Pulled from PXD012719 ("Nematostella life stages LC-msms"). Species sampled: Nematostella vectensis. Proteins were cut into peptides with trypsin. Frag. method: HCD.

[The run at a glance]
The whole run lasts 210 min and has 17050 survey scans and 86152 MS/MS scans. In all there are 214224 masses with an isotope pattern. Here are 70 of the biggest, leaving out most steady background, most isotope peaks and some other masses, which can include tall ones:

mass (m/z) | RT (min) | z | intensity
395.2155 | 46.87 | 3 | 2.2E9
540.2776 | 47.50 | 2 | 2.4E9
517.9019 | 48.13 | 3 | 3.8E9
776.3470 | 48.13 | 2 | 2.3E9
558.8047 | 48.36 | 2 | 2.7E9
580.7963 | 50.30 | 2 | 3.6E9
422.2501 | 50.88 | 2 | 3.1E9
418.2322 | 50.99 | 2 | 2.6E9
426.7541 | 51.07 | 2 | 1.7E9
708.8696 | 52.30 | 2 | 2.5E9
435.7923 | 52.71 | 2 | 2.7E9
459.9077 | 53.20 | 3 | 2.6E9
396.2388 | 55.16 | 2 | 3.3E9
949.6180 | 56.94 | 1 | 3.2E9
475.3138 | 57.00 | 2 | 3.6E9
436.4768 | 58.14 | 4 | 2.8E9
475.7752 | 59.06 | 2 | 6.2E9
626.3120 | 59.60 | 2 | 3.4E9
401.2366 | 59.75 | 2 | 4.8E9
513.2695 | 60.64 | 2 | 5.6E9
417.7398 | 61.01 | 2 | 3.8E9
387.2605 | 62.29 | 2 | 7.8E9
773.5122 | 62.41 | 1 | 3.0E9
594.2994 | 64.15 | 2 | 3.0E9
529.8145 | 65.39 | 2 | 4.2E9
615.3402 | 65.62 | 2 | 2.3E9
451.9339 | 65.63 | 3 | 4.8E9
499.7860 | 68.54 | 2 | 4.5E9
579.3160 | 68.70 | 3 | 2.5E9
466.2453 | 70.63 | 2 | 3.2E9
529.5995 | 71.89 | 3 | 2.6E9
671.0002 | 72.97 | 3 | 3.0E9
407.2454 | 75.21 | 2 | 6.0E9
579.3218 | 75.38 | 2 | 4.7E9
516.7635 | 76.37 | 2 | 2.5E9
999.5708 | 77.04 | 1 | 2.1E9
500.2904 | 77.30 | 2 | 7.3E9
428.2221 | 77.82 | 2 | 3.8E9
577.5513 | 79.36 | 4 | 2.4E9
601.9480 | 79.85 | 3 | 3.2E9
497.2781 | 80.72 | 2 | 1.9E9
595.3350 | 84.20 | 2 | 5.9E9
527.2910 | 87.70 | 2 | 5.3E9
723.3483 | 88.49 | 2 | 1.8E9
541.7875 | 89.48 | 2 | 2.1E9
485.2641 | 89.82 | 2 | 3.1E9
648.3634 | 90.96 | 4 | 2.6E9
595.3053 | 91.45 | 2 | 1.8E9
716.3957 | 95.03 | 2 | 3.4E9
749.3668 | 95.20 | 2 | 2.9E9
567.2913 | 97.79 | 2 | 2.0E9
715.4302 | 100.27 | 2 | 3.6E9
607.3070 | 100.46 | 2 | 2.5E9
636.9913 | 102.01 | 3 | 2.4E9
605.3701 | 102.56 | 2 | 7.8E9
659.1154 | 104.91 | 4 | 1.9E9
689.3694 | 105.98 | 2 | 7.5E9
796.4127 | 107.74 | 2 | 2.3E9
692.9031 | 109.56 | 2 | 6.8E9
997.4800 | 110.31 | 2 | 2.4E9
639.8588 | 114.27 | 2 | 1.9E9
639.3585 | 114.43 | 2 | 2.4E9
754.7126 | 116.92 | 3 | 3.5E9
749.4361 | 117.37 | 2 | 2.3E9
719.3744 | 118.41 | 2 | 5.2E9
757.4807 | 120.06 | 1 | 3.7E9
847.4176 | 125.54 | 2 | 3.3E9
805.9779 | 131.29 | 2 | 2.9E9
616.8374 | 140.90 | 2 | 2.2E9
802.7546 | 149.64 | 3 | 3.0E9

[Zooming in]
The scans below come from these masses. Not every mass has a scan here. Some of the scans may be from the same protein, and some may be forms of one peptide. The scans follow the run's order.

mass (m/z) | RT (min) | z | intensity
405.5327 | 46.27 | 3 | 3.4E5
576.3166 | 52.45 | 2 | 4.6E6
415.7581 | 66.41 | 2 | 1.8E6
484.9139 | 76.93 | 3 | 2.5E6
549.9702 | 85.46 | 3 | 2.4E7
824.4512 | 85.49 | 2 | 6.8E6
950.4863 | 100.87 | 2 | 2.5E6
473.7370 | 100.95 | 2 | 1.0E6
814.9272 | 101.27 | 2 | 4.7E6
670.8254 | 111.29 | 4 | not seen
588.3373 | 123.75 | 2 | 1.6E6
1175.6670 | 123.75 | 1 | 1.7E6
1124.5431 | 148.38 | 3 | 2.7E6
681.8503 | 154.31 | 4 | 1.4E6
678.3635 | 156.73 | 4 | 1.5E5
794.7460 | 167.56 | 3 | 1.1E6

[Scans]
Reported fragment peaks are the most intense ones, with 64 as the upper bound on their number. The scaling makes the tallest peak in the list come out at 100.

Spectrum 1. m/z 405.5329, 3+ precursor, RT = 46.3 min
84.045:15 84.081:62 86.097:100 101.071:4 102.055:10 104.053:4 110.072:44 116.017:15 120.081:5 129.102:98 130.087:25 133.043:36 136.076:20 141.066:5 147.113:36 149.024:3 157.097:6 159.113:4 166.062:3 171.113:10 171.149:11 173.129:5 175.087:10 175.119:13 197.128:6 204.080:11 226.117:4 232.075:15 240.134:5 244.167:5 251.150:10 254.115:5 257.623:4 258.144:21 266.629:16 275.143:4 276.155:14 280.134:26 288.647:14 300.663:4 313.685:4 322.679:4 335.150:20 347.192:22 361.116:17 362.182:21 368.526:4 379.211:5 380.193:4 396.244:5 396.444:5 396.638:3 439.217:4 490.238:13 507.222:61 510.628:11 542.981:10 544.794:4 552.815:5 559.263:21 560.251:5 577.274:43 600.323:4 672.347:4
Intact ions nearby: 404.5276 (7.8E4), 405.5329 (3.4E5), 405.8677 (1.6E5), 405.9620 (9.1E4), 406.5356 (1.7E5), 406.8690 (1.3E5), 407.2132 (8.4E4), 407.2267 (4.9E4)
Interpreted peaks: 147.113 = y1 +K | 276.155 = y2 +E | 347.192 = y3 +A | 507.222 = y4 +C(cam) | 254.115 = y4++ | 380.193 = b3 +ELH | 129.102 = y1-H2O | 130.087 = y1-NH3 | 258.144 = y2-H2O | 362.182 = b3-H2O | 490.238 = b4-H2O | 577.274 = b5-H2O | 102.055 = a1 | 204.080 = internal C(cam)A-CO | 232.075 = internal C(cam)A | 251.150 = internal LH | 361.116 = internal C(cam)AE | 379.211 = internal LHQ | 84.045 = imm E-H2O | 84.081 = imm K-NH3 | 86.097 = imm L/I | 101.071 = imm Q | 110.072 = imm H | 133.043 = imm C(cam)
Candidates: {"ELHQSLC(cam)AEK": "99%"}

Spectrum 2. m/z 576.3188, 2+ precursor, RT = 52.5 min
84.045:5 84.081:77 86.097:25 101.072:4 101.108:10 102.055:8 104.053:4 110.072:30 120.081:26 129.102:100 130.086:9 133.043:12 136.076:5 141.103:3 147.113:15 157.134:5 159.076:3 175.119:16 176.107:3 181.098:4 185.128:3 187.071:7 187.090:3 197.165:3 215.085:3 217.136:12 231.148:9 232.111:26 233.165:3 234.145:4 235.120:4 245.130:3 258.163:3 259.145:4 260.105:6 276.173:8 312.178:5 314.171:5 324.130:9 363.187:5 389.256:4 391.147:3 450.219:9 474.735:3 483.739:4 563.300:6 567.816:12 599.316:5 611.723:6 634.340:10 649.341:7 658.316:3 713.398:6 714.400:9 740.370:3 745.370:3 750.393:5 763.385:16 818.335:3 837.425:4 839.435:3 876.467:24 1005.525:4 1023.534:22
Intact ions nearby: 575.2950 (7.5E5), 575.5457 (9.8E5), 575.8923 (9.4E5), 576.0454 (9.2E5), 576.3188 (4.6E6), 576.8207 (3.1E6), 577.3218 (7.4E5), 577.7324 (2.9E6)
Interpreted peaks: 147.113 = y1 +K | 363.187 = y3 +SE | 450.219 = y4 +S | 563.300 = y5 +L | 634.340 = y6 +A | 763.385 = y7 +E | 1023.534 = y9 +FI | 276.173 = b2 +KF | 389.256 = b3 +I | 1005.525 = b9 | 129.102 = y1-H2O | 130.086 = y1-NH3 | 745.370 = y7-H2O | 259.145 = b2-NH3 | 101.108 = a1 | 314.171 = internal IEA | 84.045 = imm E-H2O | 84.081 = imm K-NH3 | 86.097 = imm L/I | 102.055 = imm E | 120.081 = imm F
Candidates: {"KFIEALSSEK": "99%"}

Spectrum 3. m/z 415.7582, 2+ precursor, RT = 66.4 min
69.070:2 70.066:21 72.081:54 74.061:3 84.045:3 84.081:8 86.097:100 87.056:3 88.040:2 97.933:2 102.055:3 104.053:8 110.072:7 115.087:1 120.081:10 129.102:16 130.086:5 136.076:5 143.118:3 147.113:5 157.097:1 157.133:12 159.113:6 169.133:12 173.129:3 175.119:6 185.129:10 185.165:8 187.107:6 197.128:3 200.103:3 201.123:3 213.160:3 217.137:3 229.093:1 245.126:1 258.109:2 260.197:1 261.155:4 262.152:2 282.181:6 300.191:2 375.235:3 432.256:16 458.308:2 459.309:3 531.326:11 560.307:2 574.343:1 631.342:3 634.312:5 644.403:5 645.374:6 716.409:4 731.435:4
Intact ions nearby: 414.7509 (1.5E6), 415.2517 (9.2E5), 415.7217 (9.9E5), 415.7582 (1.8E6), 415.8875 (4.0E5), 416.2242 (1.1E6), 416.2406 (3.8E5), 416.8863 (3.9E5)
Interpreted peaks: 175.119 = y1 +R | 262.152 = y2 +S | 375.235 = y3 +L | 432.256 = y4 +G | 531.326 = y5 +V | 644.403 = y6 +L | 731.435 = y7 +S | 187.107 = b2 +VS | 300.191 = b3 +L | 245.126 = y2-NH3 | 282.181 = b3-H2O | 159.113 = a2 | 129.102 = internal VG-CO | 157.097 = internal VG | 173.129 = internal SL-CO | 185.165 = internal LV-CO | 201.123 = internal SL | 213.160 = internal LV | 72.081 = imm V | 86.097 = imm L/I
Candidates: {"VSLVGLSR": "99%"}

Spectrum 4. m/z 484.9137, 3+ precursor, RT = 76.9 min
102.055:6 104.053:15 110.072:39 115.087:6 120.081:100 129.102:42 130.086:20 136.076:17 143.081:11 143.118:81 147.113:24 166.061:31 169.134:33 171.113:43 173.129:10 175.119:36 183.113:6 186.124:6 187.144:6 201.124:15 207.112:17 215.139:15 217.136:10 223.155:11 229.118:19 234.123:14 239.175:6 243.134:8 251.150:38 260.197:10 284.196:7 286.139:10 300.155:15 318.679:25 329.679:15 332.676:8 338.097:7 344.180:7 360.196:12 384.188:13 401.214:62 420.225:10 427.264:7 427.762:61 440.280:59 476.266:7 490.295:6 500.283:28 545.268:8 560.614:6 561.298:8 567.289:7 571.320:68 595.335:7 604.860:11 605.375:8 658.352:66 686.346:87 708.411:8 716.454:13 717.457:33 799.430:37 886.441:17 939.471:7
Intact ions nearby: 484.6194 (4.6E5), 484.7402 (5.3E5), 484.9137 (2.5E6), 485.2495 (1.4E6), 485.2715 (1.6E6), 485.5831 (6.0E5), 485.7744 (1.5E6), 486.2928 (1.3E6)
Interpreted peaks: 561.298 = y5 | 658.352 = y6 +P | 329.679 = y6++ | 886.441 = y8 +PM | 420.225 = b4 | 567.289 = b5 +F | 332.676 = b6++ +P | 215.139 = y2-H2O | 207.112 = a2 | 104.053 = imm M | 120.081 = imm F
Candidates: {"FSGKFPMPGRDTI": "90%"}

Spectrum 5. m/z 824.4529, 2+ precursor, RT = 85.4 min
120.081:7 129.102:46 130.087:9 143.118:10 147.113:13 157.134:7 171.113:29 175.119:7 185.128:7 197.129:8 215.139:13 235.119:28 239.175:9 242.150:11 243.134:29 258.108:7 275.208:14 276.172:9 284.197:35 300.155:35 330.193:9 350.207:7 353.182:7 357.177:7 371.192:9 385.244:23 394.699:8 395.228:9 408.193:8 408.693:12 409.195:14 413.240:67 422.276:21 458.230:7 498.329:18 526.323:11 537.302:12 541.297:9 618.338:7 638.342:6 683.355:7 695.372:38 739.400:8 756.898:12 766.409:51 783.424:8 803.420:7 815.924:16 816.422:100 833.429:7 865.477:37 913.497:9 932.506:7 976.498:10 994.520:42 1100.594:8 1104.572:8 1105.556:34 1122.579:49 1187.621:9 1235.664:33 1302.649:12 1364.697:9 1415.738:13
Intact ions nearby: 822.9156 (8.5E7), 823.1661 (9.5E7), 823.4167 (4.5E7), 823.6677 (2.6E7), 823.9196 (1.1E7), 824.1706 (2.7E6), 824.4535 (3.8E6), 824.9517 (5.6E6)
Interpreted peaks: 147.113 = y1 +K | 275.208 = y2 +K | 422.276 = y3 +F | 537.302 = y4 +D | 695.372 = y6 +GT | 766.409 = y7 +A | 865.477 = y8 +V | 994.520 = y9 +E | 1122.579 = y10 +Q | 1235.664 = y11 +I | 618.338 = y11++ | 1364.697 = y12 +E | 739.400 = y13++ +L | 171.113 = b2 +LG | 284.197 = b3 +L | 413.240 = b4 +E | 526.323 = b5 +I | 783.424 = b7 +QE | 129.102 = y1-H2O | 130.087 = y1-NH3 | 1104.572 = y10-H2O | 1105.556 = y10-NH3 | 395.228 = b4-H2O | 143.118 = a2 | 385.244 = a4 | 498.329 = a5 | 215.139 = internal LE-CO | 242.150 = internal IQ | 243.134 = internal LE | 258.108 = internal QE | 276.172 = internal FK | 300.155 = internal GLE | 353.182 = internal EIQ-H2O | 357.177 = internal QEV | 371.192 = internal EIQ | 120.081 = imm F
Candidates: {"LGLEIQEVAGTDFKK": "99%"}

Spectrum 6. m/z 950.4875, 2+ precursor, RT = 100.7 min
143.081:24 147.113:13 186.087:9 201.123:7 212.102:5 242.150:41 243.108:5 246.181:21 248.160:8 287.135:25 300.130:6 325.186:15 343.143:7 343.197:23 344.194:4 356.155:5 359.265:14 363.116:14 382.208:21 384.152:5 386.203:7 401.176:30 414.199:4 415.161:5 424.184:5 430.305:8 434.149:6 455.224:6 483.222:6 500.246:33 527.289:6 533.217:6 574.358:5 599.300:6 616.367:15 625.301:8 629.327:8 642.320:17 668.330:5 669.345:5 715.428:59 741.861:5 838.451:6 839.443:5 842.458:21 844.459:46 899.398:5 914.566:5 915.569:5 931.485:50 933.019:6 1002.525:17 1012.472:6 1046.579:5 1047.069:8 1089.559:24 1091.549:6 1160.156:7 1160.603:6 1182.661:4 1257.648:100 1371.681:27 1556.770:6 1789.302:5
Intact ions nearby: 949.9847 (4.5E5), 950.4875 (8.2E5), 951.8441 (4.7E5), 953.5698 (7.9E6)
Interpreted peaks: none made
Candidates: not identified

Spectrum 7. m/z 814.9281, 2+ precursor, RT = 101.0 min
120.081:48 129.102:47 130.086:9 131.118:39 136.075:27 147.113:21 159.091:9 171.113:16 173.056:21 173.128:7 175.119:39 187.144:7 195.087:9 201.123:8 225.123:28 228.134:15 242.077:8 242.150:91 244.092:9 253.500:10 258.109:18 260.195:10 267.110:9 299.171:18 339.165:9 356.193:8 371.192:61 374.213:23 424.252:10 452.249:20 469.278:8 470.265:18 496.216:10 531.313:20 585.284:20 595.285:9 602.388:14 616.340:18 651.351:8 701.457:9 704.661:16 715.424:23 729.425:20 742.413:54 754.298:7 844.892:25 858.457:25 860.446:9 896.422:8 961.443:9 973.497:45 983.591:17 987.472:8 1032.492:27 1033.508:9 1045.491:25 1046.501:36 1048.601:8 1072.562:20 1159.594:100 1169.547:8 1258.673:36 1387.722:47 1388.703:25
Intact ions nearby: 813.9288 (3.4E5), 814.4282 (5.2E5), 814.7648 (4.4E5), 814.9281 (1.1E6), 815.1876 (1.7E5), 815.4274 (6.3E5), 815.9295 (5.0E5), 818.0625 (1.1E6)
Interpreted peaks: 175.119 = y1 +R | 374.213 = y3 +AQ | 616.340 = y5 +LE | 729.425 = y6 +I | 973.497 = y8 +DE | 1072.562 = y9 +V | 1159.594 = y10 +S | 1258.673 = y11 +V | 242.150 = b2 +LQ | 371.192 = b3 +E | 470.265 = b4 +V | 225.123 = b2-NH3 | 452.249 = b4-H2O | 258.109 = internal QE
Candidates: {"LQEVSVDEILEAQR": "99%"}

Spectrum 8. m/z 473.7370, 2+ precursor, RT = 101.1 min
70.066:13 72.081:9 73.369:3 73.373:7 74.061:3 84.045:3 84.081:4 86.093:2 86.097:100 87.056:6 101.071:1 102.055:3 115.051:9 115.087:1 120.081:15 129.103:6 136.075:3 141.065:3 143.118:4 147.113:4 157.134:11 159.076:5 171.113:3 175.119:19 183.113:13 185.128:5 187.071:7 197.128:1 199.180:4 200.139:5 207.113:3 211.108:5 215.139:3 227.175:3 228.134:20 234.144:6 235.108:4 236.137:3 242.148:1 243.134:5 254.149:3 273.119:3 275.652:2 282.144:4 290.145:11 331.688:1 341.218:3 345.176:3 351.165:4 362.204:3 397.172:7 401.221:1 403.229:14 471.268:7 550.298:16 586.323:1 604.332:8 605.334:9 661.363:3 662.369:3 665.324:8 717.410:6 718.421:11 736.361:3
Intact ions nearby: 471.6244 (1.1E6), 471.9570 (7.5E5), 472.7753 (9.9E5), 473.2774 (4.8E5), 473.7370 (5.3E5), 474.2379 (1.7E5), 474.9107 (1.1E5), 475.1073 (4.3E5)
Interpreted peaks: 175.119 = y1 +R | 290.145 = y2 +D | 403.229 = y3 +I | 550.298 = y4 +F | 275.652 = y4++ | 665.324 = y5 +D | 736.361 = y6 +A | 211.108 = b2 +(pyro)-QV | 282.144 = b3 +A | 397.172 = b4 +D | 273.119 = y2-NH3 | 84.045 = a1 | 183.113 = a2 | 254.149 = a3 | 143.118 = internal VA-CO | 159.076 = internal AD-CO | 171.113 = internal VA | 187.071 = internal AD | 72.081 = imm V | 86.097 = imm L/I | 101.071 = imm Q | 120.081 = imm F
Candidates: {"(pyro)-QVADFIDR": "99%"}

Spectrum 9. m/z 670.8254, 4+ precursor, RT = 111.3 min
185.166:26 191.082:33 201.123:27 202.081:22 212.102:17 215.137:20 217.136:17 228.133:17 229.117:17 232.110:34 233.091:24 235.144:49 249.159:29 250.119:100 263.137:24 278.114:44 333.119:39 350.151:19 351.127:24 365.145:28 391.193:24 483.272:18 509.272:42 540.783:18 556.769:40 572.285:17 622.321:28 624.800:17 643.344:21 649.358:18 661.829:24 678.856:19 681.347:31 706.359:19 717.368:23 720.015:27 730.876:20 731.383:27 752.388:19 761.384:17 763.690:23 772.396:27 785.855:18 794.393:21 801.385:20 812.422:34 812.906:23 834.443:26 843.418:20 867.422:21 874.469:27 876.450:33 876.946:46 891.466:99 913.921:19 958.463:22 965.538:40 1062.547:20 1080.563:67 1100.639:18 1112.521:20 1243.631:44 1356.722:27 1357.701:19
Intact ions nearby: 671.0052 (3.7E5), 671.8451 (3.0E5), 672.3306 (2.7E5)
Interpreted peaks: 706.359 = y5 | 843.418 = y6 +H | 958.463 = y7 +D | 1112.521 = y9 +GP | 556.769 = y9++ | 913.921 = y16++ | 720.015 = y19+++ +FAI | 763.690 = y20+++ +M | 801.385 = y21+++ +I | 278.114 = b2 +NY | 391.193 = b3 +I | 661.829 = y12-NH3++ | 250.119 = a2 | 228.133 = internal AGV | 350.151 = internal MFA
Candidates: {"NYIMFAIEKDDAGVGPDHMWTLR as its M+1 isotope": "80%"}

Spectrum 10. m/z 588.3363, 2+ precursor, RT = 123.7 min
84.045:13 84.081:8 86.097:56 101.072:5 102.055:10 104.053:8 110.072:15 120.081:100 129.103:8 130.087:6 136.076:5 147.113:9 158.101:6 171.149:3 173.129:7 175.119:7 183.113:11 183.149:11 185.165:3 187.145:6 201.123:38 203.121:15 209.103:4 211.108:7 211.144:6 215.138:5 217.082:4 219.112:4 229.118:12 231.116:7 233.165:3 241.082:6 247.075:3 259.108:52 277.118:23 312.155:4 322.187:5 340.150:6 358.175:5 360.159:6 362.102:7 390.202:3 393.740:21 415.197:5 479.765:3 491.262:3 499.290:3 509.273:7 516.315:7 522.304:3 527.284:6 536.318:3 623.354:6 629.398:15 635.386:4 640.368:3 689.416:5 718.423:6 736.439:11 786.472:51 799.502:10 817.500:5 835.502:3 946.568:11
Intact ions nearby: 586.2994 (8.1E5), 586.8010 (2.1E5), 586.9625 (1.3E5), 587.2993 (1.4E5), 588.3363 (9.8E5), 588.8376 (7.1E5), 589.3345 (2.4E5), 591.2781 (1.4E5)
Interpreted peaks: 147.113 = y1 +K | 689.416 = y7 | 786.472 = y8 +P | 393.740 = y8++ | 277.118 = b2 +(ac)-SF | 390.202 = b3 +L | 129.103 = y1-H2O | 130.087 = y1-NH3 | 259.108 = b2-H2O | 102.055 = a1 | 173.129 = internal SL-CO | 183.113 = internal SL-H2O | 183.149 = internal LP-CO | 201.123 = internal SL | 211.144 = internal LP | 527.284 = internal PGTASL | 84.081 = imm K-NH3 | 86.097 = imm L/I | 120.081 = imm F
Candidates: {"(ac)-SFLPGTASLIK": "90%"}

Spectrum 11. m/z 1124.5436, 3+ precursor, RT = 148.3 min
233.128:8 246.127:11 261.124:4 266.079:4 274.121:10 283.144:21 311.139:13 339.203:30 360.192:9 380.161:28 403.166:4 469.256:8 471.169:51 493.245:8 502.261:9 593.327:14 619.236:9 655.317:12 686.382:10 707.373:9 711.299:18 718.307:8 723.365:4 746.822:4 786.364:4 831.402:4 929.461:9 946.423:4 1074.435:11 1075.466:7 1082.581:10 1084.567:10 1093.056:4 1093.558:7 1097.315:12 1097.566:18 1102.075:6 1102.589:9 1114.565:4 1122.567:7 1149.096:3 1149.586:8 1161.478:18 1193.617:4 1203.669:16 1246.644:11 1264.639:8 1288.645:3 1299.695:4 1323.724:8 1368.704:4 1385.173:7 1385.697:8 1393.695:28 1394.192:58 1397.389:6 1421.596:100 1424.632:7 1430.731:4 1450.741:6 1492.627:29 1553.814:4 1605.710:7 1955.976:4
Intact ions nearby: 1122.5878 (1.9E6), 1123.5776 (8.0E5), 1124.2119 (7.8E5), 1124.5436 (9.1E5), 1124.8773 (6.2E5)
Interpreted peaks: 593.327 = y5 | 707.373 = y6 +N | 1082.581 = y9 +YVL | 1553.814 = y13 | 1955.976 = y17 | 1084.567 = y19++ +VI | 1149.096 = y20++ +E | 1394.192 = y24++ | 1450.741 = y25++ +L | 311.139 = b2 +FY | 471.169 = b3 +C(cam) | 1074.435 = b8 | 1385.173 = y24-H2O++ | 1385.697 = y24-NH3++ | 283.144 = a2
Candidates: {"FYC(cam)LPDN(deam)YEVIDSSLDDIKYVLNPTFTK as its M+1 isotope": "75%", "FYC(cam)LPDNYEVIDSSLDDIKYVLNPTFTK as its M+2 isotope": "15%"}
Either deamidation, or the instrument picked a heavier isotope.

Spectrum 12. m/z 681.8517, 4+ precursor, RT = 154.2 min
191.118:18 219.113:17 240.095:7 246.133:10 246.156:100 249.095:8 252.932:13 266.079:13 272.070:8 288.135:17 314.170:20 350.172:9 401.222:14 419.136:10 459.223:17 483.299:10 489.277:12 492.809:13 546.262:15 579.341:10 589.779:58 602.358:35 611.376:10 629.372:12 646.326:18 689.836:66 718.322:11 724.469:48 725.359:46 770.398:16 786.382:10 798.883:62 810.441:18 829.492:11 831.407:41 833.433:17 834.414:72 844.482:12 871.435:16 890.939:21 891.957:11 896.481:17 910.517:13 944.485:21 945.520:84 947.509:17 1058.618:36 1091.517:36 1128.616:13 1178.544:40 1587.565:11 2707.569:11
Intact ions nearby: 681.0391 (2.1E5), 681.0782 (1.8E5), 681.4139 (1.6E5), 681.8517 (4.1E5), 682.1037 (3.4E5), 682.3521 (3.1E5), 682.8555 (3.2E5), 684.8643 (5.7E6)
Interpreted peaks: 246.156 = y2 +AR | 489.277 = y4 +KD | 770.398 = y7 +GSH | 871.435 = y8 +T | 1091.517 = y10 +GY | 546.262 = y10++ | 1178.544 = y11 +S | 589.779 = y11++ | 646.326 = y12++ +L | 689.836 = y13++ +S | 725.359 = y14++ +A | 798.883 = y15++ +F | 834.414 = y16++ +A | 890.939 = y17++ +I | 947.509 = y18++ +L | 314.170 = b3 +IAE | 718.322 = b6 +IMC(cam) | 831.407 = b7 +L | 944.485 = b8 +L | 1128.616 = b10 +IA | 191.118 = internal AF-CO | 219.113 = internal AF
Candidates: {"IAEIMC(cam)LLIAFASLSGYTGSHKDAR": "99%"}

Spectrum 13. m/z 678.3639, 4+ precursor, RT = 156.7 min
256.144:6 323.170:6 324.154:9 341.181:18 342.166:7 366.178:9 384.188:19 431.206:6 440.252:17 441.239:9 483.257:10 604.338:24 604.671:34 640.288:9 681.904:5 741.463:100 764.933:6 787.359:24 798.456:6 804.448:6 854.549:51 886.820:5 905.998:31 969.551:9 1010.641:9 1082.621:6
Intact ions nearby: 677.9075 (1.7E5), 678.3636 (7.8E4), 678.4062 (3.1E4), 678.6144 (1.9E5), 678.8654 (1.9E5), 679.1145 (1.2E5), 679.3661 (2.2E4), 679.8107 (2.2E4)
Interpreted peaks: 969.551 = y9 | 1082.621 = y10 +L | 905.998 = y16++ | 604.338 = y16+++ | 640.288 = b6 | 787.359 = b7 +F | 681.904 = y13-H2O++ | 431.206 = internal PWF | 604.671 = y16+++ M+1
Candidates: {"QGDPIEFLPWFLNALHTALNGTKK": "60%"}

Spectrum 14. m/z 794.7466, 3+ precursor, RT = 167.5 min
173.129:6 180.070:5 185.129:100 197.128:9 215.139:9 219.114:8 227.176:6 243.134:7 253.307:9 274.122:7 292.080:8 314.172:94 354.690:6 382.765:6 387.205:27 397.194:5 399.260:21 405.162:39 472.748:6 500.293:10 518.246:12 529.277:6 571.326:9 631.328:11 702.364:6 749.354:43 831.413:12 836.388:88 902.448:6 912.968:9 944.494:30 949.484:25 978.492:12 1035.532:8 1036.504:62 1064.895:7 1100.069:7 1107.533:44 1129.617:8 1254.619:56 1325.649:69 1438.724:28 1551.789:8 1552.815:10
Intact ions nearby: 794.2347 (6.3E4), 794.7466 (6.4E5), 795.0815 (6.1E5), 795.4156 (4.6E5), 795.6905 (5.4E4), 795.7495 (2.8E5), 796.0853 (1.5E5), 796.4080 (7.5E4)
Against scan 12, this peptide measures about 342.16 Da lighter. Shared peaks include scan 12's b3, b7 and b8. Shifted by that mass: that scan's y8 to 529.277 (y5 here), y10 to 749.354 (y7 here), y11 to 836.388 (y8 here).
Interpreted peaks: 529.277 = y5 | 749.354 = y7 +GY | 836.388 = y8 +S | 949.484 = y9 +L | 1036.504 = y10 +S | 1107.533 = y11 +A | 1254.619 = y12 +F | 1325.649 = y13 +A | 1438.724 = y14 +I | 1551.789 = y15 +L | 912.968 = y17++ +C(cam)L | 978.492 = y18++ +M | 185.129 = b2 +IA | 314.172 = b3 +E | 831.413 = b7 | 944.494 = b8 +L | 215.139 = internal EI-CO | 219.114 = internal AF | 227.176 = internal LL | 243.134 = internal EI | 274.122 = internal C(cam)L | 292.080 = internal MC(cam) | 387.205 = internal C(cam)LL | 405.162 = internal IMC(cam) | 500.293 = internal C(cam)LLI | 518.246 = internal IMC(cam)L
Candidates: {"IAEIMC(cam)LLIAFASLSGYTGSHK": "99%"}

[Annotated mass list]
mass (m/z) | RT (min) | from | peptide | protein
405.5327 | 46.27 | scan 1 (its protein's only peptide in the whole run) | ELHQSLC(cam)AEK | Signal peptidase complex subunit 2 (A7RZ11) (rests on one peptide)
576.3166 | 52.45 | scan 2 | KFIEALSSEK | Serine hydroxymethyltransferase (A7SS63)
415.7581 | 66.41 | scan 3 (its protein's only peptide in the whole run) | VSLVGLSR | COMM domain-containing protein (A7SFX4) (rests on one peptide)
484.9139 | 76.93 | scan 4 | FSGKFPMPGRDTI | Serine hydroxymethyltransferase (A7SS63)
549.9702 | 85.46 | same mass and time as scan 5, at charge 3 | LGLEIQEVAGTDFKK | Serine hydroxymethyltransferase (A7SS63)
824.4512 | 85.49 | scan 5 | LGLEIQEVAGTDFKK | Serine hydroxymethyltransferase (A7SS63)
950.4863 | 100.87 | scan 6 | unknown | -
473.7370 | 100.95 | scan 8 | (pyro)-QVADFIDR | Serine hydroxymethyltransferase (A7SS63)
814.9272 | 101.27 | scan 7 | LQEVSVDEILEAQR | LSM1
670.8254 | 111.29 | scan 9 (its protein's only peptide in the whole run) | NYIMFAIEKDDAGVGPDHMWTLR as its M+1 isotope (uncertain) | Signal peptidase complex subunit 2 (A7RZ11), if the peptide is right (rests on one peptide)
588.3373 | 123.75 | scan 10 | (ac)-SFLPGTASLIK | LSM1
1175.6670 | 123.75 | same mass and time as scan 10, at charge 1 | (ac)-SFLPGTASLIK | LSM1
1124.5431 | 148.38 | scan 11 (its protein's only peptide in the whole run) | FYC(cam)LPDN(deam)YEVIDSSLDDIKYVLNPTFTK as its M+1 isotope (uncertain) | Ubiquitin carboxyl-terminal hydrolase 39 (A7RU34) (rests on one peptide)
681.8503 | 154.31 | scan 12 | IAEIMC(cam)LLIAFASLSGYTGSHKDAR | MARVEL domain-containing protein (A7RRC8)
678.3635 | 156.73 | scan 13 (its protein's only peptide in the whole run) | QGDPIEFLPWFLNALHTALNGTKK (uncertain) | Ubiquitin carboxyl-terminal hydrolase 39 (A7RU34), if the peptide is right (rests on one peptide)
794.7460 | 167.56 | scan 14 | IAEIMC(cam)LLIAFASLSGYTGSHK | MARVEL domain-containing protein (A7RRC8)

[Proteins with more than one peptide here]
- Scans 2, 4, 5 and 8: 4 peptides of Serine hydroxymethyltransferase (NEMVEDRAFT_v1g129467, A7SS63). These scans cover residues 409-416, 420-443 and 458-470 of its 470 residues.
- Scans 7 and 10: 2 peptides of U6 snRNA-associated Sm-like protein LSm1 (LSM1, A7RYM0). These scans cover residues 2-12 and 87-100 of its 138 residues.
- Scans 12 and 14: 2 peptides of MARVEL domain-containing protein (NEMVEDRAFT_v1g240137, A7RRC8). These scans cover residues 33-57 of its 189 residues.